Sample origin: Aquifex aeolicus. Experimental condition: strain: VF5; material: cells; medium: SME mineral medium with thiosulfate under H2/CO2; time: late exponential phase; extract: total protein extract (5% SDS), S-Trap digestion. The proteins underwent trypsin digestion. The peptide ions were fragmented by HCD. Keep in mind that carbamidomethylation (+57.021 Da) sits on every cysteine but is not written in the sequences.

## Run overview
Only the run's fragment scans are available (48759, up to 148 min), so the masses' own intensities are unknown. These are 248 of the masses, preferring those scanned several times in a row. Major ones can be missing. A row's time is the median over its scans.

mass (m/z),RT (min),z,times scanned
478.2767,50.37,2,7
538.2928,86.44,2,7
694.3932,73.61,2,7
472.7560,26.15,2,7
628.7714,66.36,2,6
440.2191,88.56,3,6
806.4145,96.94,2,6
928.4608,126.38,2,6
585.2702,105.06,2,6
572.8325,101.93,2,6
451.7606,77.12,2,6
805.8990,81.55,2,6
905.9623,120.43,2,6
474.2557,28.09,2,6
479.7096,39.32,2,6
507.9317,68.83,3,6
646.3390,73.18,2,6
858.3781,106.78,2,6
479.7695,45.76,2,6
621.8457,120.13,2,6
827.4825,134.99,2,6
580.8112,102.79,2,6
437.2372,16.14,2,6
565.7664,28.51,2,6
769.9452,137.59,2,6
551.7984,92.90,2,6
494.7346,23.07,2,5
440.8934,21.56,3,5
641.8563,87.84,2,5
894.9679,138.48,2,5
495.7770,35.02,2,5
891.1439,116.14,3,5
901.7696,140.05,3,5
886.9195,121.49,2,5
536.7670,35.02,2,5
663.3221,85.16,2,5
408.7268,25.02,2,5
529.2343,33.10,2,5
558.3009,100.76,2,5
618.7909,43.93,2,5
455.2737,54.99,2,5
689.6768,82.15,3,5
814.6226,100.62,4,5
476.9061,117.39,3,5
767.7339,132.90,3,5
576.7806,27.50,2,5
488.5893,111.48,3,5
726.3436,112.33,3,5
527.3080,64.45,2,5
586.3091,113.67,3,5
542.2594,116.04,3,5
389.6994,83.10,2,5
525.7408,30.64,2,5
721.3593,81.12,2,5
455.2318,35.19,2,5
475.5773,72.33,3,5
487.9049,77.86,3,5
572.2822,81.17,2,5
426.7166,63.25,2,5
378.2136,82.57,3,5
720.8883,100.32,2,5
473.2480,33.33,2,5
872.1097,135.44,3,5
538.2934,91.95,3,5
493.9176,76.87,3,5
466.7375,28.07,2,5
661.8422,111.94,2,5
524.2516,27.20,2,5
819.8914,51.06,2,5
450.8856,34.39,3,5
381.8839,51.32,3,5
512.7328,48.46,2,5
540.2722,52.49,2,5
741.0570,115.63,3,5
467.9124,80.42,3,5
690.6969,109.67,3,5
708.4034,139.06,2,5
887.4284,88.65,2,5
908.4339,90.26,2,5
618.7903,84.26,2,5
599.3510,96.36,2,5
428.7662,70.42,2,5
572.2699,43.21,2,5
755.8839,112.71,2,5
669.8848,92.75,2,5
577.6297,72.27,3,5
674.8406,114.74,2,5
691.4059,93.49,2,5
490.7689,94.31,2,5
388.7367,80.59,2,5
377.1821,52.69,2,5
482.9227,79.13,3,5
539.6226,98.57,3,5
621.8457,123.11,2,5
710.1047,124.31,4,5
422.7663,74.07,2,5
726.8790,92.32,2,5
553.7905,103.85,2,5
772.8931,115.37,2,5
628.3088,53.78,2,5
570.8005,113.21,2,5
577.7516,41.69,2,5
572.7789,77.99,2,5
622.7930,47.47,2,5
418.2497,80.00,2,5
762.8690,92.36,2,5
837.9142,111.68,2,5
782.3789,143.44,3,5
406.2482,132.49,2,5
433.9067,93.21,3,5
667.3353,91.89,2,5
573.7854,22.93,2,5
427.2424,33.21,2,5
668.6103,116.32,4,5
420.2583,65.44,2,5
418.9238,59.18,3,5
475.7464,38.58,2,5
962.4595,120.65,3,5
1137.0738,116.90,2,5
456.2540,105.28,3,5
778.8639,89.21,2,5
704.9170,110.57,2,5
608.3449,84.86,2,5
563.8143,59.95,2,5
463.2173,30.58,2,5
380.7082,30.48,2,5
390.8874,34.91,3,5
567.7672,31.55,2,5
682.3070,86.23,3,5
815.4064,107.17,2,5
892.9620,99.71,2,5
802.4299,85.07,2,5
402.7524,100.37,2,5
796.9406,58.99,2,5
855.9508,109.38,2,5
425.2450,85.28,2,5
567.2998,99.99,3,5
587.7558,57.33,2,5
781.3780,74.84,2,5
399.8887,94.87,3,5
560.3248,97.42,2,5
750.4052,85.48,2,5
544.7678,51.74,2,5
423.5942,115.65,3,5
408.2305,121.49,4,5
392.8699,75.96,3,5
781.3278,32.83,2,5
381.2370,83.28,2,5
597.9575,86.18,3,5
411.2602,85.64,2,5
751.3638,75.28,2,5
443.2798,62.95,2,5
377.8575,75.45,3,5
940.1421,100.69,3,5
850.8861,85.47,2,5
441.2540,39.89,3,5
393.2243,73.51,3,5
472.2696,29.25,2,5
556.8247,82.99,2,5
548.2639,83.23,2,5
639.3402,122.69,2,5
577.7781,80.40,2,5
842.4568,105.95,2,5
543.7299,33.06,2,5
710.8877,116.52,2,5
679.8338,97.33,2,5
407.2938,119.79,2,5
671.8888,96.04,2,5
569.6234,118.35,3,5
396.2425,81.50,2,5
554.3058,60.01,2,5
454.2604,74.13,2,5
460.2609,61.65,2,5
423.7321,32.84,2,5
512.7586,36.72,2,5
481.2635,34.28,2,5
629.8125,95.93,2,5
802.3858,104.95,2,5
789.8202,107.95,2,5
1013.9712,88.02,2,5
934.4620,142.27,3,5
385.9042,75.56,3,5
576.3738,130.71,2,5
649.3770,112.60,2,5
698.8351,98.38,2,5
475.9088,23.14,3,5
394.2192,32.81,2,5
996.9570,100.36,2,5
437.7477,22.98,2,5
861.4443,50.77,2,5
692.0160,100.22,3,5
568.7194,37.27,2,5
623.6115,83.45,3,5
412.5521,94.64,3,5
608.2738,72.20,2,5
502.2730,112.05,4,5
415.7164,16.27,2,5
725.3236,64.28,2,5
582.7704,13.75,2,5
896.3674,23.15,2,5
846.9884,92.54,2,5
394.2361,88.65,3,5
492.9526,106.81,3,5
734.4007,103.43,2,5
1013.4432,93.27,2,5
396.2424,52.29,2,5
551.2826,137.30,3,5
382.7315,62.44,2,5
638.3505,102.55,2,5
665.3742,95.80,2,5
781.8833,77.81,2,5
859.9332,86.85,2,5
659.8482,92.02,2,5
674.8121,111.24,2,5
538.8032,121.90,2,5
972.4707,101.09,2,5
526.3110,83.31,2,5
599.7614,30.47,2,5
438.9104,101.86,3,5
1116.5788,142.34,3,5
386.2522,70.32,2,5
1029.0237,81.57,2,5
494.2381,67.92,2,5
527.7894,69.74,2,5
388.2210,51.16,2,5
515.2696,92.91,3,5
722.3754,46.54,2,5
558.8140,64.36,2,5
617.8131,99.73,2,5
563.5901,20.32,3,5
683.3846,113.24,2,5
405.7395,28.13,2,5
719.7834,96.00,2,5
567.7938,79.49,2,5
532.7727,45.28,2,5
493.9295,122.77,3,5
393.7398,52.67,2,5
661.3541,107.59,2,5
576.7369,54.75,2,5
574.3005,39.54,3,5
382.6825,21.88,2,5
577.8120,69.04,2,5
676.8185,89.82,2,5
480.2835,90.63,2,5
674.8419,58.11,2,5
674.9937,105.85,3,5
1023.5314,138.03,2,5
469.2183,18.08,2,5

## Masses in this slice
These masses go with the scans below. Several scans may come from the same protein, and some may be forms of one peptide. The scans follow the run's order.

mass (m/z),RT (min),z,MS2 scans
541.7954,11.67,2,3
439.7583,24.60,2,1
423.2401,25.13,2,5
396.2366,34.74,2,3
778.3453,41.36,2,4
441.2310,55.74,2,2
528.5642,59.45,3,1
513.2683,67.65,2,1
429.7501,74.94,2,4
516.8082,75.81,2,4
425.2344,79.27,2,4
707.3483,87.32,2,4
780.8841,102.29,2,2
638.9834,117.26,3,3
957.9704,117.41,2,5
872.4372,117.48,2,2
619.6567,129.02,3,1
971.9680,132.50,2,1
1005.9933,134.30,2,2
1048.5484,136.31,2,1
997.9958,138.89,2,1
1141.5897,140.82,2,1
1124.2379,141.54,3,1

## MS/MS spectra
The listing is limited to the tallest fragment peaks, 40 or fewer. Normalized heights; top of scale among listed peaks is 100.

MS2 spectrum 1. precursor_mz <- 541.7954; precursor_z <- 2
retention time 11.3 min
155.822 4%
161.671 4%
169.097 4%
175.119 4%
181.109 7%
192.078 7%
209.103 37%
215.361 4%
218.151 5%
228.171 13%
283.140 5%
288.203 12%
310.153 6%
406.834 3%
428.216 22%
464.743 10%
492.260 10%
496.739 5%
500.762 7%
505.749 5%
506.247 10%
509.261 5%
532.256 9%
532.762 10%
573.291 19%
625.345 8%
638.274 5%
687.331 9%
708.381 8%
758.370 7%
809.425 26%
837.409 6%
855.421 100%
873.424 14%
Assignment: VKPANPEEAK
Match confidence: very strong, 99%
Source protein: Glycine cleavage system H protein 5 (gcvH5, O66720)
Peaks accounted for:
155.822 4% = none
161.671 4% = none
169.097 4% = int PA
175.119 4% = none
181.109 7% = none
192.078 7% = none
209.103 37% = none
215.361 4% = none
218.151 5% = y_2
228.171 13% = b_2
283.140 5% = int PAN
288.203 12% = none
310.153 6% = none
406.834 3% = none
428.216 22% = y_8^2
464.743 10% = none
492.260 10% = y_9^2
496.739 5% = none
500.762 7% = none
505.749 5% = none
506.247 10% = none
509.261 5% = none
532.256 9% = none
532.762 10% = none
573.291 19% = y_5
625.345 8% = none
638.274 5% = none
687.331 9% = y_6
708.381 8% = none
758.370 7% = y_7
809.425 26% = none
837.409 6% = y_8-H2O
855.421 100% = y_8
873.424 14% = none

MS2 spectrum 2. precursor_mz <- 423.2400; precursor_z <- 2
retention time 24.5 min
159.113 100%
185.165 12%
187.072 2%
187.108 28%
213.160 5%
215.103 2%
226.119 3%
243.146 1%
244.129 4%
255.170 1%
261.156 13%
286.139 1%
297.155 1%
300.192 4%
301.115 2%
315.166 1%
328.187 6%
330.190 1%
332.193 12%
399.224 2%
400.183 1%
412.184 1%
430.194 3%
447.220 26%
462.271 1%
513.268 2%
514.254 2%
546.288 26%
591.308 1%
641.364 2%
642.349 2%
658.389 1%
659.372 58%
Assignment: SVLVDANK
Match confidence: very strong, 99%
Source protein: Glycine cleavage system H protein 5 (gcvH5, O66720)
Peaks accounted for:
159.113 100% = a_2
185.165 12% = int VL-CO
187.072 2% = int DA
187.108 28% = b_2
213.160 5% = int VL
215.103 2% = int VD
226.119 3% = none
243.146 1% = y_2-H2O
244.129 4% = y_2-NH3
255.170 1% = none
261.156 13% = y_2
286.139 1% = int VDA
297.155 1% = none
300.192 4% = b_3
301.115 2% = int DAN
315.166 1% = y_3-NH3
328.187 6% = int LVD
330.190 1% = y_6^2
332.193 12% = y_3
399.224 2% = int LVDA
400.183 1% = int VDAN
412.184 1% = none
430.194 3% = y_4-NH3
447.220 26% = y_4
462.271 1% = none
513.268 2% = none
514.254 2% = none
546.288 26% = y_5
591.308 1% = none
641.364 2% = y_6-H2O
642.349 2% = y_6-NH3
658.389 1% = none
659.372 58% = y_6

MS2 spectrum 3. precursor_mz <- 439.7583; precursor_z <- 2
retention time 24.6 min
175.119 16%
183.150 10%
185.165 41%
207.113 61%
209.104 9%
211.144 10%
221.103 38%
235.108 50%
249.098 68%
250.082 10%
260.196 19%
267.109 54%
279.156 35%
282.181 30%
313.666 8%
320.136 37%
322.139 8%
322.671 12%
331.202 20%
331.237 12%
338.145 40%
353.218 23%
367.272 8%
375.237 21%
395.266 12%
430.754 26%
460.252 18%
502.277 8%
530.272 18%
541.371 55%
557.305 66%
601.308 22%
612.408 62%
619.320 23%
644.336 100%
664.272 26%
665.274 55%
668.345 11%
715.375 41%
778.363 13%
Assignment: EHAPIAIK
Match confidence: very strong, 99%
Source protein: 3-isopropylmalate dehydratase small subunit (leuD, O67399)
Peaks accounted for:
175.119 16% = none
183.150 10% = none
185.165 41% = none
207.113 61% = none
209.104 9% = none
211.144 10% = none
221.103 38% = none
235.108 50% = none
249.098 68% = b_2-H2O
250.082 10% = none
260.196 19% = y_2
267.109 54% = b_2
279.156 35% = none
282.181 30% = int API
313.666 8% = none
320.136 37% = b_3-H2O
322.139 8% = none
322.671 12% = none
331.202 20% = none
331.237 12% = y_3
338.145 40% = b_3
353.218 23% = int APIA
367.272 8% = none
375.237 21% = y_7^2
395.266 12% = int PIAI
430.754 26% = parent-H2O^2
460.252 18% = none
502.277 8% = none
530.272 18% = b_5-H2O
541.371 55% = y_5
557.305 66% = none
601.308 22% = b_6-H2O
612.408 62% = y_6
619.320 23% = b_6
644.336 100% = none
664.272 26% = none
665.274 55% = none
668.345 11% = none
715.375 41% = none
778.363 13% = none
Another precursor seems to contribute: YASPEGVR (2+), giving y_1 175.119, b_2 235.108, b_3 322.139, y_4 460.252, y_5 557.305, y_6 644.336, y_7 715.375

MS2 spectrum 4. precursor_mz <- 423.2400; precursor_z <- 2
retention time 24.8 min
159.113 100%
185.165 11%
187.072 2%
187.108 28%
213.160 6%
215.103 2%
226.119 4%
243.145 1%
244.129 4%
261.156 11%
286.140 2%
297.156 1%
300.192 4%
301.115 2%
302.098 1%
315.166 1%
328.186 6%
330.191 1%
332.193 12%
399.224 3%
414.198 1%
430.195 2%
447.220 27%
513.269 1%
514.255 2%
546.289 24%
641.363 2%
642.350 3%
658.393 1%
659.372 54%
The same precursor as scan 2 and at about the same time. Shared peaks include scan 2's b_2, b_3, y_2, y_3, y_4, y_5, y_6 and y_6^2.
Assignment: SVLVDANK
Match confidence: very strong, 99%
Source protein: Glycine cleavage system H protein 5 (gcvH5, O66720)
Peaks accounted for:
159.113 100% = a_2
185.165 11% = int VL-CO
187.072 2% = int DA
187.108 28% = b_2
213.160 6% = int VL
215.103 2% = int VD
226.119 4% = none
243.145 1% = y_2-H2O
244.129 4% = y_2-NH3
261.156 11% = y_2
286.140 2% = int VDA
297.156 1% = none
300.192 4% = b_3
301.115 2% = int DAN
302.098 1% = none
315.166 1% = y_3-NH3
328.186 6% = int LVD
330.191 1% = y_6^2
332.193 12% = y_3
399.224 3% = int LVDA
414.198 1% = none
430.195 2% = y_4-NH3
447.220 27% = y_4
513.269 1% = none
514.255 2% = none
546.289 24% = y_5
641.363 2% = y_6-H2O
642.350 3% = y_6-NH3
658.393 1% = none
659.372 54% = y_6

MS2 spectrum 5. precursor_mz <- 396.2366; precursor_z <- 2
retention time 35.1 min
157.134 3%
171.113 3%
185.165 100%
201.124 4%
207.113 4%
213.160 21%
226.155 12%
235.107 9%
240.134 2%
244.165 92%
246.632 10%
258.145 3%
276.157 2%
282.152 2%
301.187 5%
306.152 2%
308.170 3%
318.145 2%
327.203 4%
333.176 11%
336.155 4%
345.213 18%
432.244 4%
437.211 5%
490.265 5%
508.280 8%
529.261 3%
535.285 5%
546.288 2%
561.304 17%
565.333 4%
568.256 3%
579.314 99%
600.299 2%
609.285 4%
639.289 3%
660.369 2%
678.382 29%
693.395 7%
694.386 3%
Assignment: LVAYTPK
Match confidence: very strong, 99%
Source protein: Glycine cleavage system H protein 5 (gcvH5, O66720)
Peaks accounted for:
157.134 3% = none
171.113 3% = int VA
185.165 100% = a_2
201.124 4% = none
207.113 4% = int AY-CO
213.160 21% = b_2
226.155 12% = y_2-H2O
235.107 9% = int AY
240.134 2% = none
244.165 92% = y_2
246.632 10% = none
258.145 3% = none
276.157 2% = none
282.152 2% = none
301.187 5% = none
306.152 2% = none
308.170 3% = none
318.145 2% = int AYT-H2O
327.203 4% = y_3-H2O
333.176 11% = none
336.155 4% = int AYT
345.213 18% = y_3
432.244 4% = none
437.211 5% = none
490.265 5% = y_4-H2O
508.280 8% = y_4
529.261 3% = none
535.285 5% = none
546.288 2% = none
561.304 17% = y_5-H2O
565.333 4% = none
568.256 3% = none
579.314 99% = y_5
600.299 2% = none
609.285 4% = none
639.289 3% = none
660.369 2% = y_6-H2O
678.382 29% = y_6
693.395 7% = none
694.386 3% = none

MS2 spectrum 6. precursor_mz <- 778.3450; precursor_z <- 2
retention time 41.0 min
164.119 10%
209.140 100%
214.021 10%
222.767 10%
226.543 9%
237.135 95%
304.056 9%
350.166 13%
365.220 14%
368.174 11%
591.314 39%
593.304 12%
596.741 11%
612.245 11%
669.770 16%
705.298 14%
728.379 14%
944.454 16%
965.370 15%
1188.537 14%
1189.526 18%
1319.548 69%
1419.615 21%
Assignment: HVMEDSEHPEFAK
Match confidence: very strong, 99%
Source protein: 3-isopropylmalate dehydratase small subunit (leuD, O67399)
Peaks accounted for:
164.119 10% = none
209.140 100% = a_2
214.021 10% = none
222.767 10% = none
226.543 9% = none
237.135 95% = b_2
304.056 9% = none
350.166 13% = b_3-H2O
365.220 14% = y_3
368.174 11% = b_3
591.314 39% = y_5
593.304 12% = none
596.741 11% = none
612.245 11% = b_5
669.770 16% = b_11^2
705.298 14% = b_12^2
728.379 14% = y_6
944.454 16% = y_8
965.370 15% = b_8
1188.537 14% = y_10
1189.526 18% = none
1319.548 69% = y_11
1419.615 21% = none

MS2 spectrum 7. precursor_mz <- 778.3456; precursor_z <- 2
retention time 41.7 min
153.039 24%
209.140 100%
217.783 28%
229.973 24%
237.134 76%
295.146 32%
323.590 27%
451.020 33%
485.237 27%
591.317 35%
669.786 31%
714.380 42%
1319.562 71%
The same precursor as scan 6. Recurring here: scan 6's b_2, b_11^2, y_5 and y_11.
Assignment: HVMEDSEHPEFAK
Match confidence: strong, 90%
Source protein: 3-isopropylmalate dehydratase small subunit (leuD, O67399)
Peaks accounted for:
153.039 24% = none
209.140 100% = a_2
217.783 28% = none
229.973 24% = none
237.134 76% = b_2
295.146 32% = none
323.590 27% = none
451.020 33% = none
485.237 27% = none
591.317 35% = y_5
669.786 31% = b_11^2
714.380 42% = none
1319.562 71% = y_11

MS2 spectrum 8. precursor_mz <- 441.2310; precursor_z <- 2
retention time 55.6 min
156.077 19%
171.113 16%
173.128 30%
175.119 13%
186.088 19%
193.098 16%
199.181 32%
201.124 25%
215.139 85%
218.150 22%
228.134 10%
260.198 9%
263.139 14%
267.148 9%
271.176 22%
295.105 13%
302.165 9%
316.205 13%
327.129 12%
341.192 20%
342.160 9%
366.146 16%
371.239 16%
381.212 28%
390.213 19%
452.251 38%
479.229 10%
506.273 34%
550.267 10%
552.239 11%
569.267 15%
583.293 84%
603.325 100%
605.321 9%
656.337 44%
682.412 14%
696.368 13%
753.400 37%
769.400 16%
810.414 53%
Assignment: AGGLMAYAK
Match confidence: very strong, 99%
Source protein: 3-isopropylmalate dehydratase small subunit (leuD, O67399)
Peaks accounted for:
156.077 19% = none
171.113 16% = none
173.128 30% = none
175.119 13% = none
186.088 19% = b_3
193.098 16% = none
199.181 32% = none
201.124 25% = y_2-NH3
215.139 85% = none
218.150 22% = y_2
228.134 10% = int GGL
260.198 9% = none
263.139 14% = none
267.148 9% = none
271.176 22% = none
295.105 13% = none
302.165 9% = none
316.205 13% = none
327.129 12% = none
341.192 20% = none
342.160 9% = none
366.146 16% = int MAY
371.239 16% = none
381.212 28% = y_3
390.213 19% = none
452.251 38% = y_4
479.229 10% = none
506.273 34% = none
550.267 10% = none
552.239 11% = none
569.267 15% = none
583.293 84% = y_5
603.325 100% = none
605.321 9% = none
656.337 44% = none
682.412 14% = none
696.368 13% = y_6
753.400 37% = y_7
769.400 16% = none
810.414 53% = y_8

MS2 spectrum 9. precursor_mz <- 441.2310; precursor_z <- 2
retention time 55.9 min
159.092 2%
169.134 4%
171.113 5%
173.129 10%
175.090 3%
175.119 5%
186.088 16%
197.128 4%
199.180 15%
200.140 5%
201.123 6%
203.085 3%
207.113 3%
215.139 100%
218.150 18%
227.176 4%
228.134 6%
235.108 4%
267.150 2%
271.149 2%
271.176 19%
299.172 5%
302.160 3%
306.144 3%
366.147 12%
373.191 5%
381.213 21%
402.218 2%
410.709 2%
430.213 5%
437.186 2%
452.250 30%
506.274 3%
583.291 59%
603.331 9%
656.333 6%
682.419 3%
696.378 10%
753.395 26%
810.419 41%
The same precursor as scan 8 and at about the same time. Recurring here: that scan's b_3, y_2, y_3, y_4, y_5, y_6, y_7 and y_8.
Assignment: AGGLMAYAK
Match confidence: very strong, 99%
Source protein: 3-isopropylmalate dehydratase small subunit (leuD, O67399)
Peaks accounted for:
159.092 2% = none
169.134 4% = none
171.113 5% = int GL
173.129 10% = none
175.090 3% = int MA-CO
175.119 5% = none
186.088 16% = b_3
197.128 4% = none
199.180 15% = none
200.140 5% = y_2-H2O
201.123 6% = y_2-NH3
203.085 3% = int MA
207.113 3% = int AY-CO
215.139 100% = none
218.150 18% = y_2
227.176 4% = none
228.134 6% = int GGL
235.108 4% = int AY
267.150 2% = none
271.149 2% = none
271.176 19% = a_4
299.172 5% = b_4
302.160 3% = none
306.144 3% = int AYA
366.147 12% = int MAY
373.191 5% = int GLMA
381.213 21% = y_3
402.218 2% = a_5
410.709 2% = none
430.213 5% = b_5
437.186 2% = int MAYA
452.250 30% = y_4
506.274 3% = none
583.291 59% = y_5
603.331 9% = none
656.333 6% = none
682.419 3% = none
696.378 10% = y_6
753.395 26% = y_7
810.419 41% = y_8

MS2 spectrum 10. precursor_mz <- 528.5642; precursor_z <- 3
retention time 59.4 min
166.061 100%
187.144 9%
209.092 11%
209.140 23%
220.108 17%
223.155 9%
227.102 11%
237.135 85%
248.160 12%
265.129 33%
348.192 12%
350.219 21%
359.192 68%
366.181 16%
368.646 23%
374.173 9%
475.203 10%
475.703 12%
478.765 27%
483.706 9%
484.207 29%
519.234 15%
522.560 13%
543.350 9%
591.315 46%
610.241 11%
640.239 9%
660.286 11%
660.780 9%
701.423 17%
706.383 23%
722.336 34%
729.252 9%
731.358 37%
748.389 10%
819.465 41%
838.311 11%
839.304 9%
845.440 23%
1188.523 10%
Compared with scan 6, the neutral mass is about 28.00 Da heavier. The peaks in common include that scan's y_5 and y_10. Moved by the same mass: that scan's b_2 to 265.129, b_5 to 640.239.
Assignment: (fo)-HVMEDSEHPEFAK
Match confidence: strong, 85%
Lower-ranked matches: none of these - very weak, 15%
Source protein: 3-isopropylmalate dehydratase small subunit (leuD, O67399)
Peaks accounted for:
166.061 100% = b_1
187.144 9% = none
209.092 11% = none
209.140 23% = none
220.108 17% = none
223.155 9% = none
227.102 11% = none
237.135 85% = a_2
248.160 12% = none
265.129 33% = b_2
348.192 12% = y_3-NH3
350.219 21% = none
359.192 68% = none
366.181 16% = none
368.646 23% = none
374.173 9% = int PEF
475.203 10% = none
475.703 12% = none
478.765 27% = none
483.706 9% = none
484.207 29% = none
519.234 15% = none
522.560 13% = parent-H2O^3
543.350 9% = none
591.315 46% = y_5
610.241 11% = b_10^2
640.239 9% = b_5
660.286 11% = y_11^2
660.780 9% = none
701.423 17% = none
706.383 23% = none
722.336 34% = none
729.252 9% = none
731.358 37% = none
748.389 10% = none
819.465 41% = none
838.311 11% = b_7-H2O
839.304 9% = none
845.440 23% = none
1188.523 10% = y_10

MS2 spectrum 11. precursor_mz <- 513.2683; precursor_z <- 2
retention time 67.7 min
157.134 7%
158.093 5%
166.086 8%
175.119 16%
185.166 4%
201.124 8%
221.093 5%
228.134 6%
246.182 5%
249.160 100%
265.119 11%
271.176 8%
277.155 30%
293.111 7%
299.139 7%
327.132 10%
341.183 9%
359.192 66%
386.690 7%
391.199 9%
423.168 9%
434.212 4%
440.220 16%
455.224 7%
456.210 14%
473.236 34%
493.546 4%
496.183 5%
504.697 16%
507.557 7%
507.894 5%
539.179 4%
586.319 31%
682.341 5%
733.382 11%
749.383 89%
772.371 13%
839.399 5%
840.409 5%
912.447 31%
Assignment: LYYINPDK
Match confidence: very strong, 99%
Source protein: Glycine cleavage system H protein 5 (gcvH5, O66720)
Peaks accounted for:
157.134 7% = none
158.093 5% = none
166.086 8% = none
175.119 16% = none
185.166 4% = none
201.124 8% = none
221.093 5% = none
228.134 6% = int IN
246.182 5% = none
249.160 100% = a_2
265.119 11% = none
271.176 8% = none
277.155 30% = b_2
293.111 7% = none
299.139 7% = int YY-CO
327.132 10% = int YY
341.183 9% = y_3-H2O
359.192 66% = y_3
386.690 7% = none
391.199 9% = int YIN
423.168 9% = none
434.212 4% = none
440.220 16% = b_3
455.224 7% = y_4-H2O
456.210 14% = y_4-NH3
473.236 34% = y_4
493.546 4% = none
496.183 5% = none
504.697 16% = none
507.557 7% = none
507.894 5% = none
539.179 4% = none
586.319 31% = y_5
682.341 5% = none
733.382 11% = none
749.383 89% = y_6
772.371 13% = none
839.399 5% = none
840.409 5% = none
912.447 31% = y_7

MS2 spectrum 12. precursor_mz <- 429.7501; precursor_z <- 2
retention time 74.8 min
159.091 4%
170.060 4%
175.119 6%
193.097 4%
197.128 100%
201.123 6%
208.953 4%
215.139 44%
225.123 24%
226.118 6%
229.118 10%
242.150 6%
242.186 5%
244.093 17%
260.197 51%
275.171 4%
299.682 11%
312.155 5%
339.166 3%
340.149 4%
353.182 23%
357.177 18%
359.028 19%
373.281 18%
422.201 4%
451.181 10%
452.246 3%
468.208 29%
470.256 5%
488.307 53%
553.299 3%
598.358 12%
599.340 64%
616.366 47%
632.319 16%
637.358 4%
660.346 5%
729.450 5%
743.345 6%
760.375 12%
Assignment: ELQDILK
Match confidence: very strong, 98%
Source protein: 3-isopropylmalate dehydratase small subunit (leuD, O67399)
Peaks accounted for:
159.091 4% = none
170.060 4% = none
175.119 6% = none
193.097 4% = none
197.128 100% = none
201.123 6% = int DI-CO
208.953 4% = none
215.139 44% = a_2
225.123 24% = b_2-H2O
226.118 6% = none
229.118 10% = int DI
242.150 6% = int LQ
242.186 5% = y_2-H2O
244.093 17% = int QD
260.197 51% = y_2
275.171 4% = none
299.682 11% = y_5-H2O^2
312.155 5% = none
339.166 3% = none
340.149 4% = none
353.182 23% = b_3-H2O
357.177 18% = int LQD
359.028 19% = none
373.281 18% = y_3
422.201 4% = none
451.181 10% = none
452.246 3% = none
468.208 29% = b_4-H2O
470.256 5% = none
488.307 53% = y_4
553.299 3% = none
598.358 12% = y_5-H2O
599.340 64% = y_5-NH3
616.366 47% = y_5
632.319 16% = none
637.358 4% = none
660.346 5% = none
729.450 5% = y_6
743.345 6% = none
760.375 12% = none

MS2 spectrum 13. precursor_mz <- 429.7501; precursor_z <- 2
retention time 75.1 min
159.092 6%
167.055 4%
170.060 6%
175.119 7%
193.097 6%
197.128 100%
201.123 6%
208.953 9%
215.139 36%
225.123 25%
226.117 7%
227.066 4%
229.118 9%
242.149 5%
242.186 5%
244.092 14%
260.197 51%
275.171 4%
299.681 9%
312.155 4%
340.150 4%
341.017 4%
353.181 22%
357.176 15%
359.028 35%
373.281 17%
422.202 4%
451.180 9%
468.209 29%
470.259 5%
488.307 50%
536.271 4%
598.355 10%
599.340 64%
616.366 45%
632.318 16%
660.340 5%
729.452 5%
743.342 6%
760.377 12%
The same precursor as scan 12 and at about the same time. The peaks in common include scan 12's y_2, y_3, y_4, y_5 and y_6.
Assignment: ELQDILK
Match confidence: very strong, 98%
Source protein: 3-isopropylmalate dehydratase small subunit (leuD, O67399)
Peaks accounted for:
159.092 6% = none
167.055 4% = none
170.060 6% = none
175.119 7% = none
193.097 6% = none
197.128 100% = none
201.123 6% = int DI-CO
208.953 9% = none
215.139 36% = a_2
225.123 25% = b_2-H2O
226.117 7% = none
227.066 4% = none
229.118 9% = int DI
242.149 5% = int LQ
242.186 5% = y_2-H2O
244.092 14% = int QD
260.197 51% = y_2
275.171 4% = none
299.681 9% = y_5-H2O^2
312.155 4% = none
340.150 4% = none
341.017 4% = none
353.181 22% = b_3-H2O
357.176 15% = int LQD
359.028 35% = none
373.281 17% = y_3
422.202 4% = none
451.180 9% = none
468.209 29% = b_4-H2O
470.259 5% = int LQDI
488.307 50% = y_4
536.271 4% = none
598.355 10% = y_5-H2O
599.340 64% = y_5-NH3
616.366 45% = y_5
632.318 16% = none
660.340 5% = none
729.452 5% = y_6
743.342 6% = none
760.377 12% = none

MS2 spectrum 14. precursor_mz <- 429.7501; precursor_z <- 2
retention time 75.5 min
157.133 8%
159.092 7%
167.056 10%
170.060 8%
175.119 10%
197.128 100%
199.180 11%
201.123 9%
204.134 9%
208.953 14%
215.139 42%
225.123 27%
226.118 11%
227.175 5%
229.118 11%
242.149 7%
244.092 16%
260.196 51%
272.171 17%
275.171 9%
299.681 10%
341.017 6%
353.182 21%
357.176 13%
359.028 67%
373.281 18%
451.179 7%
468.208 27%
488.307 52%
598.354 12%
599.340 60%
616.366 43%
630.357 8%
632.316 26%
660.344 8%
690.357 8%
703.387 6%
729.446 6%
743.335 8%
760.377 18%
Same precursor as scan 12. The peaks in common include scan 12's y_2, y_3, y_4, y_5 and y_6.
Assignment: ELQDILK
Match confidence: strong, 95%
Source protein: 3-isopropylmalate dehydratase small subunit (leuD, O67399)
Peaks accounted for:
157.133 8% = none
159.092 7% = none
167.056 10% = none
170.060 8% = none
175.119 10% = none
197.128 100% = none
199.180 11% = int IL-CO
201.123 9% = int DI-CO
204.134 9% = none
208.953 14% = none
215.139 42% = a_2
225.123 27% = b_2-H2O
226.118 11% = none
227.175 5% = int IL
229.118 11% = int DI
242.149 7% = int LQ
244.092 16% = int QD
260.196 51% = y_2
272.171 17% = none
275.171 9% = none
299.681 10% = y_5-H2O^2
341.017 6% = none
353.182 21% = b_3-H2O
357.176 13% = int LQD
359.028 67% = none
373.281 18% = y_3
451.179 7% = none
468.208 27% = b_4-H2O
488.307 52% = y_4
598.354 12% = y_5-H2O
599.340 60% = y_5-NH3
616.366 43% = y_5
630.357 8% = none
632.316 26% = none
660.344 8% = none
690.357 8% = none
703.387 6% = none
729.446 6% = y_6
743.335 8% = none
760.377 18% = none

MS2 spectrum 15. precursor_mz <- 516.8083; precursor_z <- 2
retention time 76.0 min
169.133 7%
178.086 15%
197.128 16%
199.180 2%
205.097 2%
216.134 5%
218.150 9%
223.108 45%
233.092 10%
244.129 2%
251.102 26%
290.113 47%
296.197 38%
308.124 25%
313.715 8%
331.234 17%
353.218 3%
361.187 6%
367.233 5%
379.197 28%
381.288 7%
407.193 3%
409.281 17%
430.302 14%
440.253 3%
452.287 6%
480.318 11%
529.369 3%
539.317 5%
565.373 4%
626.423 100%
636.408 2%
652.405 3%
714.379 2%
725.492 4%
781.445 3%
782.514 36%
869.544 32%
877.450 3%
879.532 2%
Assignment: YSGVPVVIAK
Match confidence: very strong, 99%
Source protein: 3-isopropylmalate dehydratase small subunit (leuD, O67399)
Peaks accounted for:
169.133 7% = int VP-CO
178.086 15% = none
197.128 16% = int VP
199.180 2% = none
205.097 2% = none
216.134 5% = none
218.150 9% = y_2
223.108 45% = a_2
233.092 10% = b_2-H2O
244.129 2% = int SGV
251.102 26% = b_2
290.113 47% = b_3-H2O
296.197 38% = int VPV
308.124 25% = b_3
313.715 8% = y_6^2
331.234 17% = y_3
353.218 3% = int GVPV
361.187 6% = none
367.233 5% = none
379.197 28% = a_4
381.288 7% = none
407.193 3% = b_4
409.281 17% = int PVVI
430.302 14% = y_4
440.253 3% = none
452.287 6% = none
480.318 11% = int PVVIA
529.369 3% = y_5
539.317 5% = none
565.373 4% = none
626.423 100% = y_6
636.408 2% = none
652.405 3% = none
714.379 2% = none
725.492 4% = y_7
781.445 3% = none
782.514 36% = y_8
869.544 32% = y_9
877.450 3% = none
879.532 2% = none

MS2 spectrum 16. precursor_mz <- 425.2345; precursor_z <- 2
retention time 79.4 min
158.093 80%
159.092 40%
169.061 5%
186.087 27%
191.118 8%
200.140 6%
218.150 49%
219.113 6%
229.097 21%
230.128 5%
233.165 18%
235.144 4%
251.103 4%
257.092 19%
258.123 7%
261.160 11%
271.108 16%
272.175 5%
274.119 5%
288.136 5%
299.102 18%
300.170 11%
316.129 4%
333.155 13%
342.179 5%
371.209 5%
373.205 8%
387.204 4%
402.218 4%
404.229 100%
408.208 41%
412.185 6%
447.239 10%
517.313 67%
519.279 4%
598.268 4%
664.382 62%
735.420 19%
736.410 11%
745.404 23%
Assignment: NAFIWAK
Match confidence: very strong, 99%
Source protein: Glycine cleavage system H protein 5 (gcvH5, O66720)
Peaks accounted for:
158.093 80% = a_2
159.092 40% = immonium W
169.061 5% = b_2-NH3
186.087 27% = b_2
191.118 8% = int AF-CO
200.140 6% = y_2-H2O
218.150 49% = y_2
219.113 6% = int AF
229.097 21% = none
230.128 5% = int WA-CO
233.165 18% = int FI-CO
235.144 4% = none
251.103 4% = none
257.092 19% = none
258.123 7% = int WA
261.160 11% = int FI
271.108 16% = none
272.175 5% = int IW-CO
274.119 5% = none
288.136 5% = none
299.102 18% = none
300.170 11% = int IW
316.129 4% = b_3-NH3
333.155 13% = b_3
342.179 5% = none
371.209 5% = int IWA
373.205 8% = none
387.204 4% = y_3-NH3
402.218 4% = none
404.229 100% = y_3
408.208 41% = none
412.185 6% = none
447.239 10% = int FIW
517.313 67% = y_4
519.279 4% = none
598.268 4% = none
664.382 62% = y_5
735.420 19% = y_6
736.410 11% = none
745.404 23% = none

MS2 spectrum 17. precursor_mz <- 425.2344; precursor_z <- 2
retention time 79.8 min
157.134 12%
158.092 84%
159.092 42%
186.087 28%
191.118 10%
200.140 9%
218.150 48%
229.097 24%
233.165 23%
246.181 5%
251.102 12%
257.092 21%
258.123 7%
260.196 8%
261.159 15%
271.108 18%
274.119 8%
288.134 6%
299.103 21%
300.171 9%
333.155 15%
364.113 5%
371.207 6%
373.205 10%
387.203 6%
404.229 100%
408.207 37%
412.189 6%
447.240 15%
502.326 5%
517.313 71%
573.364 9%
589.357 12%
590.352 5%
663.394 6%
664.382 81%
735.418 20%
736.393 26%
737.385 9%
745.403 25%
The same precursor as scan 16 and at about the same time. The peaks in common include scan 16's b_2, b_3, y_2, y_3, y_4, y_5 and y_6.
Assignment: NAFIWAK
Match confidence: very strong, 99%
Source protein: Glycine cleavage system H protein 5 (gcvH5, O66720)
Peaks accounted for:
157.134 12% = none
158.092 84% = a_2
159.092 42% = immonium W
186.087 28% = b_2
191.118 10% = none
200.140 9% = y_2-H2O
218.150 48% = y_2
229.097 24% = none
233.165 23% = int FI-CO
246.181 5% = none
251.102 12% = none
257.092 21% = none
258.123 7% = int WA
260.196 8% = none
261.159 15% = int FI
271.108 18% = none
274.119 8% = none
288.134 6% = none
299.103 21% = none
300.171 9% = int IW
333.155 15% = b_3
364.113 5% = none
371.207 6% = int IWA
373.205 10% = none
387.203 6% = y_3-NH3
404.229 100% = y_3
408.207 37% = none
412.189 6% = none
447.240 15% = int FIW
502.326 5% = none
517.313 71% = y_4
573.364 9% = none
589.357 12% = none
590.352 5% = none
663.394 6% = none
664.382 81% = y_5
735.418 20% = y_6
736.393 26% = none
737.385 9% = none
745.403 25% = none

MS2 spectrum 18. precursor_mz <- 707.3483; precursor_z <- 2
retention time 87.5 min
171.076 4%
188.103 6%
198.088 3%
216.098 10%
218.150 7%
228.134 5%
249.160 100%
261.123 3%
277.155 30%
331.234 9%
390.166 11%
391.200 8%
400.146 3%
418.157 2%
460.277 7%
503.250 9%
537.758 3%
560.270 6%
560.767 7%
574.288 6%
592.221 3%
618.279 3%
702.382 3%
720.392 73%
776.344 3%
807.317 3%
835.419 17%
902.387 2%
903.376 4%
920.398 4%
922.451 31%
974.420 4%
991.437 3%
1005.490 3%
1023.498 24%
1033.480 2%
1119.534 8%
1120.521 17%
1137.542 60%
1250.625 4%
Assignment: YLNTSDPYELAK
Match confidence: very strong, 99%
Source protein: 3-isopropylmalate dehydratase small subunit (leuD, O67399)
Peaks accounted for:
171.076 4% = none
188.103 6% = int NT-CO
198.088 3% = int NT-H2O
216.098 10% = int NT
218.150 7% = y_2
228.134 5% = int LN
249.160 100% = a_2
261.123 3% = int PY
277.155 30% = b_2
331.234 9% = y_3
390.166 11% = int PYE
391.200 8% = b_3
400.146 3% = none
418.157 2% = int NTSD
460.277 7% = y_4
503.250 9% = y_9-H2O^2
537.758 3% = none
560.270 6% = y_10-H2O^2
560.767 7% = y_10-NH3^2
574.288 6% = int PYELA
592.221 3% = none
618.279 3% = none
702.382 3% = y_6-H2O
720.392 73% = y_6
776.344 3% = none
807.317 3% = none
835.419 17% = y_7
902.387 2% = none
903.376 4% = none
920.398 4% = none
922.451 31% = y_8
974.420 4% = none
991.437 3% = none
1005.490 3% = y_9-H2O
1023.498 24% = y_9
1033.480 2% = none
1119.534 8% = y_10-H2O
1120.521 17% = y_10-NH3
1137.542 60% = y_10
1250.625 4% = y_11

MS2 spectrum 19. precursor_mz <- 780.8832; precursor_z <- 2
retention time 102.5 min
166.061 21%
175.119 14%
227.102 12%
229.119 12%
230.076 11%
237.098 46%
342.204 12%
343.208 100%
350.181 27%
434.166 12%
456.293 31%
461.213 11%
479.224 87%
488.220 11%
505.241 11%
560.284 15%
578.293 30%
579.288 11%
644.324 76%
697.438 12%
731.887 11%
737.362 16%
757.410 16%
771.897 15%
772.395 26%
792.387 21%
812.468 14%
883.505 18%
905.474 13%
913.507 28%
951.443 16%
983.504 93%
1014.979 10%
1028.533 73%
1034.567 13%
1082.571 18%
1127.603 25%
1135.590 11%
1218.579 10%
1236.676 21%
Assignment: FGDNVDTDQIIPAR
Match confidence: very strong, 99%
Source protein: 3-isopropylmalate dehydratase small subunit (leuD, O67399)
Peaks accounted for:
166.061 21% = none
175.119 14% = y_1
227.102 12% = none
229.119 12% = none
230.076 11% = none
237.098 46% = none
342.204 12% = none
343.208 100% = y_3
350.181 27% = none
434.166 12% = b_4
456.293 31% = y_4
461.213 11% = none
479.224 87% = none
488.220 11% = none
505.241 11% = none
560.284 15% = none
578.293 30% = none
579.288 11% = none
644.324 76% = none
697.438 12% = y_6
731.887 11% = none
737.362 16% = none
757.410 16% = none
771.897 15% = none
772.395 26% = none
792.387 21% = none
812.468 14% = y_7
883.505 18% = none
905.474 13% = none
913.507 28% = y_8
951.443 16% = none
983.504 93% = none
1014.979 10% = none
1028.533 73% = y_9
1034.567 13% = none
1082.571 18% = none
1127.603 25% = y_10
1135.590 11% = none
1218.579 10% = b_11
1236.676 21% = none

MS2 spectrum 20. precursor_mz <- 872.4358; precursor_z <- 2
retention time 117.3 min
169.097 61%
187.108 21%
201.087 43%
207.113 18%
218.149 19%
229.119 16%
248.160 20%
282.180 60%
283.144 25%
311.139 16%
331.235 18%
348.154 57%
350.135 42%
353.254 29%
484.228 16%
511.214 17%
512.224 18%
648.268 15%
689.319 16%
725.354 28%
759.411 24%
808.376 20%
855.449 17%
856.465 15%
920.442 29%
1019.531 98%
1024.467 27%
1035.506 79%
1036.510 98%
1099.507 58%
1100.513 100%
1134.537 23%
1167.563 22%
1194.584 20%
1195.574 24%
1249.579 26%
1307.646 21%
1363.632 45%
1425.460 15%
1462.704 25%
Assignment: PALVNDDPYGQGWIAK
Match confidence: very strong, 99%
Source protein: Glycine cleavage system H protein 5 (gcvH5, O66720)
Peaks accounted for:
169.097 61% = b_2
187.108 21% = none
201.087 43% = none
207.113 18% = none
218.149 19% = y_2
229.119 16% = none
248.160 20% = none
282.180 60% = b_3
283.144 25% = none
311.139 16% = none
331.235 18% = y_3
348.154 57% = none
350.135 42% = none
353.254 29% = none
484.228 16% = none
511.214 17% = none
512.224 18% = none
648.268 15% = none
689.319 16% = none
725.354 28% = b_7
759.411 24% = y_7
808.376 20% = none
855.449 17% = none
856.465 15% = none
920.442 29% = none
1019.531 98% = y_9
1024.467 27% = b_10-H2O
1035.506 79% = none
1036.510 98% = none
1099.507 58% = none
1100.513 100% = none
1134.537 23% = y_10
1167.563 22% = none
1194.584 20% = none
1195.574 24% = none
1249.579 26% = y_11
1307.646 21% = none
1363.632 45% = y_12
1425.460 15% = none
1462.704 25% = y_13

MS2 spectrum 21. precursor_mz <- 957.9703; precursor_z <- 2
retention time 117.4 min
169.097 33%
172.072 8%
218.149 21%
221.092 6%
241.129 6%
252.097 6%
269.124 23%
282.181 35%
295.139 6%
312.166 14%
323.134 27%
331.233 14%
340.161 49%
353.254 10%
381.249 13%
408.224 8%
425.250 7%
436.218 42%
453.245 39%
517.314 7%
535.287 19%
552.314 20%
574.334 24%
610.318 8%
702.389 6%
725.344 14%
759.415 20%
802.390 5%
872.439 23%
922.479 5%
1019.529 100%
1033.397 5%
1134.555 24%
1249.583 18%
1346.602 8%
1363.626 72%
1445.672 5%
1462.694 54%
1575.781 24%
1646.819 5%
Against scan 20, the neutral mass is about 171.07 Da heavier. Recurring here: scan 20's y_2, y_3, y_7, y_9, y_10, y_11, y_12 and y_13. Shifted by that mass: scan 20's b_2 to 340.161 (b_4 here), b_3 to 453.245 (b_5 here).
Assignment: GNPALVNDDPYGQGWIAK
Match confidence: very strong, 98%
Source protein: Glycine cleavage system H protein 5 (gcvH5, O66720)
Peaks accounted for:
169.097 33% = int PA
172.072 8% = b_2
218.149 21% = y_2
221.092 6% = int YG
241.129 6% = a_3
252.097 6% = b_3-NH3
269.124 23% = b_3
282.181 35% = int PAL
295.139 6% = none
312.166 14% = a_4
323.134 27% = b_4-NH3
331.233 14% = y_3
340.161 49% = b_4
353.254 10% = none
381.249 13% = int PALV
408.224 8% = none
425.250 7% = a_5
436.218 42% = b_5-NH3
453.245 39% = b_5
517.314 7% = y_4
535.287 19% = b_6-NH3
552.314 20% = b_6
574.334 24% = y_5
610.318 8% = int PALVND
702.389 6% = y_6
725.344 14% = none
759.415 20% = y_7
802.390 5% = none
872.439 23% = y_16^2
922.479 5% = y_8
1019.529 100% = y_9
1033.397 5% = none
1134.555 24% = y_10
1249.583 18% = y_11
1346.602 8% = y_12-NH3
1363.626 72% = y_12
1445.672 5% = y_13-NH3
1462.694 54% = y_13
1575.781 24% = y_14
1646.819 5% = y_15

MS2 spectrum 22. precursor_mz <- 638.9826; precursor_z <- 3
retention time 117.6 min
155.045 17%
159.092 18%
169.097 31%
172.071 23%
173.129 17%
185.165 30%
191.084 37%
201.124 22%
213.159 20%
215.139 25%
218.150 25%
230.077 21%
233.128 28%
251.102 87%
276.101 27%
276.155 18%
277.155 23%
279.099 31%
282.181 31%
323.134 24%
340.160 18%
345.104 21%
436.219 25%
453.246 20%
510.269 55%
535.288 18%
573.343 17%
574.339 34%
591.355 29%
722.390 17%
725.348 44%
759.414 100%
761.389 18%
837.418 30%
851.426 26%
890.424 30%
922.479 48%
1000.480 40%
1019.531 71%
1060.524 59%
The same neutral mass as scan 21, at another charge and at about the same time. Recurring here: scan 21's b_2, b_4, b_5, y_2, y_5, y_7, y_8 and y_9.
Assignment: GNPALVNDDPYGQGWIAK
Match confidence: strong, 90%
Source protein: Glycine cleavage system H protein 5 (gcvH5, O66720)
Peaks accounted for:
155.045 17% = b_2-NH3
159.092 18% = immonium W
169.097 31% = int PA
172.071 23% = b_2
173.129 17% = none
185.165 30% = int LV-CO
191.084 37% = none
201.124 22% = y_2-NH3
213.159 20% = int LV
215.139 25% = none
218.150 25% = y_2
230.077 21% = int ND
233.128 28% = none
251.102 87% = none
276.101 27% = none
276.155 18% = none
277.155 23% = none
279.099 31% = none
282.181 31% = int PAL
323.134 24% = b_4-NH3
340.160 18% = b_4
345.104 21% = int NDD
436.219 25% = b_5-NH3
453.246 20% = b_5
510.269 55% = y_9^2
535.288 18% = b_6-NH3
573.343 17% = none
574.339 34% = y_5
591.355 29% = none
722.390 17% = none
725.348 44% = none
759.414 100% = y_7
761.389 18% = none
837.418 30% = none
851.426 26% = none
890.424 30% = none
922.479 48% = y_8
1000.480 40% = none
1019.531 71% = y_9
1060.524 59% = none

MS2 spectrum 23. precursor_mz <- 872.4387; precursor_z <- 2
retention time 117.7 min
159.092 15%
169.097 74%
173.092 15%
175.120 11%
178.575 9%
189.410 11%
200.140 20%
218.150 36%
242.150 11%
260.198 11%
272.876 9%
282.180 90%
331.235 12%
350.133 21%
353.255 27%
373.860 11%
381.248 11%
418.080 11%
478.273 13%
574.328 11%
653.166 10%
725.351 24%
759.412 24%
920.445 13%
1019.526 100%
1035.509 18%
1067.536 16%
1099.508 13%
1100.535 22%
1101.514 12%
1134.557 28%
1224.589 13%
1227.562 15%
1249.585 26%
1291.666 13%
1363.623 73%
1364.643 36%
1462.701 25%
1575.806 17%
Same precursor as scan 20 and at about the same time. Recurring here: scan 20's y_2, y_3, y_7, y_9, y_10, y_11, y_12 and y_13.
Assignment: PALVNDDPYGQGWIAK
Match confidence: very strong, 99%
Source protein: Glycine cleavage system H protein 5 (gcvH5, O66720)
Peaks accounted for:
159.092 15% = immonium W
169.097 74% = b_2
173.092 15% = none
175.120 11% = none
178.575 9% = none
189.410 11% = none
200.140 20% = y_2-H2O
218.150 36% = y_2
242.150 11% = none
260.198 11% = none
272.876 9% = none
282.180 90% = b_3
331.235 12% = y_3
350.133 21% = none
353.255 27% = a_4
373.860 11% = none
381.248 11% = b_4
418.080 11% = none
478.273 13% = b_5-NH3
574.328 11% = y_5
653.166 10% = none
725.351 24% = b_7
759.412 24% = y_7
920.445 13% = none
1019.526 100% = y_9
1035.509 18% = none
1067.536 16% = none
1099.508 13% = none
1100.535 22% = none
1101.514 12% = none
1134.557 28% = y_10
1224.589 13% = none
1227.562 15% = b_12
1249.585 26% = y_11
1291.666 13% = none
1363.623 73% = y_12
1364.643 36% = none
1462.701 25% = y_13
1575.806 17% = y_14

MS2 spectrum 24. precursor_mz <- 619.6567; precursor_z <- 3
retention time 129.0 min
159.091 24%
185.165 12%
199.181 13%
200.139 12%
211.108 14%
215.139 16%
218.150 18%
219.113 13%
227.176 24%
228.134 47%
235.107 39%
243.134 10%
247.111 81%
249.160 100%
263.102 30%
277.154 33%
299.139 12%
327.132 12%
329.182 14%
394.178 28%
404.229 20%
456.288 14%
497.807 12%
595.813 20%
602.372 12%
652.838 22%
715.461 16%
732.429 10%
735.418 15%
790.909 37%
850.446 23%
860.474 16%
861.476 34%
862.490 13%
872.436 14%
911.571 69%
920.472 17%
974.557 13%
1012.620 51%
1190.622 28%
Compared with scan 16, this peptide measures about 1007.49 Da heavier. The peaks in common include scan 16's y_2, y_3 and y_6.
Assignment: LYYINPDKN(deam)AFIWAK
Match confidence: very strong, 99%
Source protein: Glycine cleavage system H protein 5 (gcvH5, O66720)
Peaks accounted for:
159.091 24% = immonium W
185.165 12% = none
199.181 13% = none
200.139 12% = y_2-H2O
211.108 14% = none
215.139 16% = none
218.150 18% = y_2
219.113 13% = none
227.176 24% = none
228.134 47% = none
235.107 39% = none
243.134 10% = none
247.111 81% = none
249.160 100% = a_2
263.102 30% = none
277.154 33% = b_2
299.139 12% = none
327.132 12% = int NPD
329.182 14% = none
394.178 28% = none
404.229 20% = y_3
456.288 14% = none
497.807 12% = none
595.813 20% = y_10^2
602.372 12% = none
652.838 22% = y_11^2
715.461 16% = none
732.429 10% = none
735.418 15% = y_6
790.909 37% = y_13^2
850.446 23% = y_7
860.474 16% = none
861.476 34% = none
862.490 13% = none
872.436 14% = y_14^2
911.571 69% = none
920.472 17% = none
974.557 13% = none
1012.620 51% = none
1190.622 28% = y_10

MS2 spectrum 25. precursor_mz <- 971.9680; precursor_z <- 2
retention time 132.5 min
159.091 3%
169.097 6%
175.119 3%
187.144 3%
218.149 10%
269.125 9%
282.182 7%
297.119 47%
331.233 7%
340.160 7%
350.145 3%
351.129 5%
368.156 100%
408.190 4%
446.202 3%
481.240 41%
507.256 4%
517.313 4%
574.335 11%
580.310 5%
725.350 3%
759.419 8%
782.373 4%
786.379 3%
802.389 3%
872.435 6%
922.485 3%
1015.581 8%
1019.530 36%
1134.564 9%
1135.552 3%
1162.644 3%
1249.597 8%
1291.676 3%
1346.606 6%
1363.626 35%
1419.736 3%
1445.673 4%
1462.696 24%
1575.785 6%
Against scan 21, this peptide measures about 28.00 Da heavier. The peaks in common include that scan's y_8, y_9, y_10, y_11, y_12, y_13, y_14 and y_16^2. Shifted by that mass: scan 21's b_3 to 297.119, b_4 to 368.156, b_5 to 481.240, b_6 to 580.310.
Assignment: (fo)-GNPALVNDDPYGQGWIAK
Match confidence: strong, 90%
Source protein: Glycine cleavage system H protein 5 (gcvH5, O66720)
Peaks accounted for:
159.091 3% = immonium W
169.097 6% = int PA
175.119 3% = none
187.144 3% = none
218.149 10% = y_2
269.125 9% = a_3
282.182 7% = int PAL
297.119 47% = b_3
331.233 7% = y_3
340.160 7% = a_4
350.145 3% = b_4-H2O
351.129 5% = b_4-NH3
368.156 100% = b_4
408.190 4% = none
446.202 3% = int PYGQ
481.240 41% = b_5
507.256 4% = none
517.313 4% = y_4
574.335 11% = y_5
580.310 5% = b_6
725.350 3% = none
759.419 8% = y_7
782.373 4% = none
786.379 3% = none
802.389 3% = none
872.435 6% = y_16^2
922.485 3% = y_8
1015.581 8% = none
1019.530 36% = y_9
1134.564 9% = y_10
1135.552 3% = none
1162.644 3% = none
1249.597 8% = y_11
1291.676 3% = none
1346.606 6% = y_12-NH3
1363.626 35% = y_12
1419.736 3% = none
1445.673 4% = y_13-NH3
1462.696 24% = y_13
1575.785 6% = y_14

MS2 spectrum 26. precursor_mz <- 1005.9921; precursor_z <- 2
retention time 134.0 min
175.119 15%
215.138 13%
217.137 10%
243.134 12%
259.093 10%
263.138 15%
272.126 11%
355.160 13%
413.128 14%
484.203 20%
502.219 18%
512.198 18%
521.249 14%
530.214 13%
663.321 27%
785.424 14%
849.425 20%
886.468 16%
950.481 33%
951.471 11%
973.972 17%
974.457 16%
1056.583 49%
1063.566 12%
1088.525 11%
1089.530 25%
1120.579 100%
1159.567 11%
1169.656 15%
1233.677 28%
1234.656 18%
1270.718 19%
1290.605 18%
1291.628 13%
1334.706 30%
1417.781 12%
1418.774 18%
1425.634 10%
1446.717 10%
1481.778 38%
Assignment: EEDGVFTIGLTSVAAAM(ox)AGR
Match confidence: very strong, 99%
Source protein: Glycine cleavage system H protein 5 (gcvH5, O66720)
Peaks accounted for:
175.119 15% = y_1
215.138 13% = int TI
217.137 10% = none
243.134 12% = none
259.093 10% = b_2
263.138 15% = none
272.126 11% = int DGV
355.160 13% = none
413.128 14% = b_4-H2O
484.203 20% = none
502.219 18% = none
512.198 18% = b_5-H2O
521.249 14% = y_5
530.214 13% = b_5
663.321 27% = y_7
785.424 14% = y_9-CH4SO
849.425 20% = y_9
886.468 16% = y_10-CH4SO
950.481 33% = y_10
951.471 11% = none
973.972 17% = none
974.457 16% = none
1056.583 49% = y_12-CH4SO
1063.566 12% = y_11
1088.525 11% = none
1089.530 25% = none
1120.579 100% = y_12
1159.567 11% = none
1169.656 15% = y_13-CH4SO
1233.677 28% = y_13
1234.656 18% = none
1270.718 19% = y_14-CH4SO
1290.605 18% = none
1291.628 13% = none
1334.706 30% = y_14
1417.781 12% = y_15-CH4SO
1418.774 18% = y_15-CH4SO 13C
1425.634 10% = none
1446.717 10% = none
1481.778 38% = y_15

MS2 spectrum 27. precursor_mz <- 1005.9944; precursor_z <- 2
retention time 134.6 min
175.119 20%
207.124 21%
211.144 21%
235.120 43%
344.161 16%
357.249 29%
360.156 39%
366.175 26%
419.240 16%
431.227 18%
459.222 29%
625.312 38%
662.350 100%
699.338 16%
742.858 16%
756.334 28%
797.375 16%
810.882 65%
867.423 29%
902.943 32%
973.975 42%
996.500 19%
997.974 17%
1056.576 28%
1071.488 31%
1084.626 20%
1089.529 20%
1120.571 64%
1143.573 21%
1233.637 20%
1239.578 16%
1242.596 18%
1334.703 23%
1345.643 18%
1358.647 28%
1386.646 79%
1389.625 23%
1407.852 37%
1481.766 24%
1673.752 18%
Same precursor as scan 26. The peaks in common include that scan's y_1, y_12, y_14 and y_15.
Assignment: EEDGVFTIGLTSVAAAM(ox)AGR
Match confidence: weak, 60%
Lower-ranked matches: none of these - weak, 40%
Source protein: Glycine cleavage system H protein 5 (gcvH5, O66720), if the peptide is right
Peaks accounted for:
175.119 20% = y_1
207.124 21% = none
211.144 21% = none
235.120 43% = none
344.161 16% = none
357.249 29% = none
360.156 39% = none
366.175 26% = none
419.240 16% = none
431.227 18% = none
459.222 29% = none
625.312 38% = none
662.350 100% = none
699.338 16% = none
742.858 16% = none
756.334 28% = none
797.375 16% = none
810.882 65% = none
867.423 29% = none
902.943 32% = none
973.975 42% = none
996.500 19% = none
997.974 17% = none
1056.576 28% = y_12-CH4SO
1071.488 31% = none
1084.626 20% = none
1089.529 20% = none
1120.571 64% = y_12
1143.573 21% = none
1233.637 20% = none
1239.578 16% = none
1242.596 18% = none
1334.703 23% = y_14
1345.643 18% = none
1358.647 28% = none
1386.646 79% = none
1389.625 23% = none
1407.852 37% = none
1481.766 24% = y_15
1673.752 18% = none

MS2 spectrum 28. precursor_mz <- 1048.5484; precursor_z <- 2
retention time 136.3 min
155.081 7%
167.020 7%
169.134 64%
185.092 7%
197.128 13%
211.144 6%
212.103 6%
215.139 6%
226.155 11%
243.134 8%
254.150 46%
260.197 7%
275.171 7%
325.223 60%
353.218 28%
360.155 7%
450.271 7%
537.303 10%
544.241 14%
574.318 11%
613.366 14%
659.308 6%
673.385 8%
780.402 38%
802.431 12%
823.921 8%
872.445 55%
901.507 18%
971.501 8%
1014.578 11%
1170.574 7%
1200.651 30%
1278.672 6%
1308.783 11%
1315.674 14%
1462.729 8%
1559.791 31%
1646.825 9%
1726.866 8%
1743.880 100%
Assignment: VGPVPSPFDGEIVEVNEALK
Match confidence: very strong, 98%
Source protein: Glycine cleavage system H protein 5 (gcvH5, O66720)
Peaks accounted for:
155.081 7% = int GP
167.020 7% = none
169.134 64% = int PV-CO
185.092 7% = int PS
197.128 13% = int PV
211.144 6% = none
212.103 6% = none
215.139 6% = int EI-CO
226.155 11% = a_3
243.134 8% = int EI
254.150 46% = b_3
260.197 7% = y_2
275.171 7% = none
325.223 60% = a_4
353.218 28% = b_4
360.155 7% = int PFD
450.271 7% = b_5
537.303 10% = b_6
544.241 14% = int PSPFD
574.318 11% = y_5
613.366 14% = none
659.308 6% = int PFDGEI
673.385 8% = y_6
780.402 38% = y_14^2
802.431 12% = y_7
823.921 8% = y_15^2
872.445 55% = y_16^2
901.507 18% = y_8
971.501 8% = none
1014.578 11% = y_9
1170.574 7% = none
1200.651 30% = y_11
1278.672 6% = none
1308.783 11% = none
1315.674 14% = y_12
1462.729 8% = y_13
1559.791 31% = y_14
1646.825 9% = y_15
1726.866 8% = y_16-NH3
1743.880 100% = y_16

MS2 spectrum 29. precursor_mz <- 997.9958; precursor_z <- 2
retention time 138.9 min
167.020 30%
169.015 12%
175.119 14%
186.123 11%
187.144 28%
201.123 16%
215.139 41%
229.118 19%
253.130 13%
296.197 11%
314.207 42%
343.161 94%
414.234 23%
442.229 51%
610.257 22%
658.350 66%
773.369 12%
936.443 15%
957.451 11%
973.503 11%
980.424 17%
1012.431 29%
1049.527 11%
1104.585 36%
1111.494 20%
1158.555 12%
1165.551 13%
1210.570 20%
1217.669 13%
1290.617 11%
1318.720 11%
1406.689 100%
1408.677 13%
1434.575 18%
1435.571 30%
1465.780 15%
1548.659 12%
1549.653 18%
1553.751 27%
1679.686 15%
Against scan 26, the neutral mass is about 15.99 Da lighter. Recurring here: scan 26's y_1. Shifted by that mass: that scan's y_12 to 1104.585, y_13 to 1217.669, y_14 to 1318.720, y_15 to 1465.780.
Assignment: EEDGVFTIGLTSVAAAMAGR
Match confidence: strong, 90%
Source protein: Glycine cleavage system H protein 5 (gcvH5, O66720)
Peaks accounted for:
167.020 30% = none
169.015 12% = none
175.119 14% = y_1
186.123 11% = none
187.144 28% = none
201.123 16% = none
215.139 41% = none
229.118 19% = none
253.130 13% = none
296.197 11% = none
314.207 42% = none
343.161 94% = none
414.234 23% = none
442.229 51% = none
610.257 22% = none
658.350 66% = none
773.369 12% = none
936.443 15% = none
957.451 11% = none
973.503 11% = none
980.424 17% = none
1012.431 29% = none
1049.527 11% = none
1104.585 36% = y_12
1111.494 20% = none
1158.555 12% = none
1165.551 13% = none
1210.570 20% = none
1217.669 13% = y_13
1290.617 11% = none
1318.720 11% = y_14
1406.689 100% = none
1408.677 13% = none
1434.575 18% = none
1435.571 30% = none
1465.780 15% = y_15
1548.659 12% = none
1549.653 18% = none
1553.751 27% = none
1679.686 15% = none

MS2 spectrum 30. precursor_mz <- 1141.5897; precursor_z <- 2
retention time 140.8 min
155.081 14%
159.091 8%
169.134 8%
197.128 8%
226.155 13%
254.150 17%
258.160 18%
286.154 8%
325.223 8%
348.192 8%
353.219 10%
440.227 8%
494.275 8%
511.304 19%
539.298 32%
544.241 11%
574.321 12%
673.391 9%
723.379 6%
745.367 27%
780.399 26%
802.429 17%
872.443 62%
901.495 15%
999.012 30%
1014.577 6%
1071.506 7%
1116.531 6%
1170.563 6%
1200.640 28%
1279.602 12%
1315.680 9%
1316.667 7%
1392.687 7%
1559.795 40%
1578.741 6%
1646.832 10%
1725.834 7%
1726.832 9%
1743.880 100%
Compared with scan 28, the neutral mass is about 186.08 Da heavier. The peaks in common include scan 28's y_9, y_11, y_12, y_14, y_14^2, y_15, y_16 and y_16^2. Shifted by that mass: that scan's b_3 to 440.227 (b_4 here), b_4 to 539.298 (b_5 here), b_6 to 723.379 (b_7 here).
Assignment: WVGPVPSPFDGEIVEVNEALK
Match confidence: very strong, 99%
Source protein: Glycine cleavage system H protein 5 (gcvH5, O66720)
Peaks accounted for:
155.081 14% = int GP
159.091 8% = immonium W
169.134 8% = int PV-CO
197.128 8% = int PV
226.155 13% = none
254.150 17% = int VGP
258.160 18% = a_2
286.154 8% = b_2
325.223 8% = none
348.192 8% = none
353.219 10% = int VGPV
440.227 8% = b_4
494.275 8% = none
511.304 19% = a_5
539.298 32% = b_5
544.241 11% = int PSPFD
574.321 12% = y_5
673.391 9% = y_6
723.379 6% = b_7
745.367 27% = none
780.399 26% = y_14^2
802.429 17% = y_7
872.443 62% = y_16^2
901.495 15% = y_8
999.012 30% = y_19^2
1014.577 6% = y_9
1071.506 7% = none
1116.531 6% = none
1170.563 6% = none
1200.640 28% = y_11
1279.602 12% = none
1315.680 9% = y_12
1316.667 7% = none
1392.687 7% = none
1559.795 40% = y_14
1578.741 6% = none
1646.832 10% = y_15
1725.834 7% = none
1726.832 9% = y_16-NH3
1743.880 100% = y_16

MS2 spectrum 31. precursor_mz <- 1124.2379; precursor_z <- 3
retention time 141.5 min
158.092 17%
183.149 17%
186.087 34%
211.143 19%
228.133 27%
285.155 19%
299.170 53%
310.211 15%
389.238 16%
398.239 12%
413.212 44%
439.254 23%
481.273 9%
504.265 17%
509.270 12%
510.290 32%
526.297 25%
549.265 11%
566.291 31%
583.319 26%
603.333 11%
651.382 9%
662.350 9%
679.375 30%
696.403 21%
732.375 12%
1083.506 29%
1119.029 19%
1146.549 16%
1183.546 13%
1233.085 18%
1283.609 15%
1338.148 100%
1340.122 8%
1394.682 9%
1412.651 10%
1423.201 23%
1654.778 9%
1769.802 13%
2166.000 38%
Assignment: NAINIGLPIVEAPEAVDEIEHGDEIEVDLEK
Match confidence: very strong, 99%
Source protein: 3-isopropylmalate dehydratase small subunit (leuD, O67399)
Peaks accounted for:
158.092 17% = a_2
183.149 17% = int LP-CO
186.087 34% = b_2
211.143 19% = int LP
228.133 27% = int IN
285.155 19% = int NIG
299.170 53% = b_3
310.211 15% = int PIV
389.238 16% = y_3
398.239 12% = int INIG
413.212 44% = b_4
439.254 23% = int PIVE
481.273 9% = none
504.265 17% = y_4
509.270 12% = b_5-NH3
510.290 32% = int PIVEA
526.297 25% = b_5
549.265 11% = none
566.291 31% = b_6-NH3
583.319 26% = b_6
603.333 11% = y_5
651.382 9% = none
662.350 9% = none
679.375 30% = b_7-NH3
696.403 21% = b_7
732.375 12% = y_6
1083.506 29% = y_19^2
1119.029 19% = y_20^2
1146.549 16% = y_10
1183.546 13% = y_21^2
1233.085 18% = y_22^2
1283.609 15% = y_11
1338.148 100% = y_24^2
1340.122 8% = none
1394.682 9% = y_25^2
1412.651 10% = y_12
1423.201 23% = y_26^2
1654.778 9% = y_14
1769.802 13% = y_15
2166.000 38% = y_19

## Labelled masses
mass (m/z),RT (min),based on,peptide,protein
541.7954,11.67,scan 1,VKPANPEEAK,gcvH5
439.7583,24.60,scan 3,EHAPIAIK,leuD
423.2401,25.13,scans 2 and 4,SVLVDANK,gcvH5
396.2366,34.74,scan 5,LVAYTPK,gcvH5
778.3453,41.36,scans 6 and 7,HVMEDSEHPEFAK,leuD
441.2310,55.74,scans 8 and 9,AGGLMAYAK,leuD
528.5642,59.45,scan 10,(fo)-HVMEDSEHPEFAK,leuD
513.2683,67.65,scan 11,LYYINPDK,gcvH5
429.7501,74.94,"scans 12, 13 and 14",ELQDILK,leuD
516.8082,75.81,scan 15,YSGVPVVIAK,leuD
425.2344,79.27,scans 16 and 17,NAFIWAK,gcvH5
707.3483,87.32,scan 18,YLNTSDPYELAK,leuD
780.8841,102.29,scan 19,FGDNVDTDQIIPAR,leuD
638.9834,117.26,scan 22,GNPALVNDDPYGQGWIAK,gcvH5
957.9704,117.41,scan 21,GNPALVNDDPYGQGWIAK,gcvH5
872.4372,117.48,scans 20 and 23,PALVNDDPYGQGWIAK,gcvH5
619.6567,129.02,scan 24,LYYINPDKN(deam)AFIWAK,gcvH5
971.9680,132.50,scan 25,(fo)-GNPALVNDDPYGQGWIAK,gcvH5
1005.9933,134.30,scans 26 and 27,EEDGVFTIGLTSVAAAM(ox)AGR,gcvH5
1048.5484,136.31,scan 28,VGPVPSPFDGEIVEVNEALK,gcvH5
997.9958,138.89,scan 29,EEDGVFTIGLTSVAAAMAGR,gcvH5
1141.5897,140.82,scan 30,WVGPVPSPFDGEIVEVNEALK,gcvH5
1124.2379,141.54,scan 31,NAINIGLPIVEAPEAVDEIEHGDEIEVDLEK,leuD

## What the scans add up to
- Scans 1, 2, 4, 5, 11, 16, 17, 20, 21, 22, 23, 24, 25, 26, 28, 29 and 30: 11 peptides of Glycine cleavage system H protein 5 (gcvH5, O66720). These scans cover residues 14-55 and 75-131 of its 148 residues. Scan 27 may belong here too.
- Scans 3, 6, 7, 8, 9, 10, 12, 13, 14, 15, 18, 19 and 31: 8 peptides of 3-isopropylmalate dehydratase small subunit (leuD, O67399). These scans cover residues 12-50, 71-88, 97-127 and 147-162 of its 168 residues.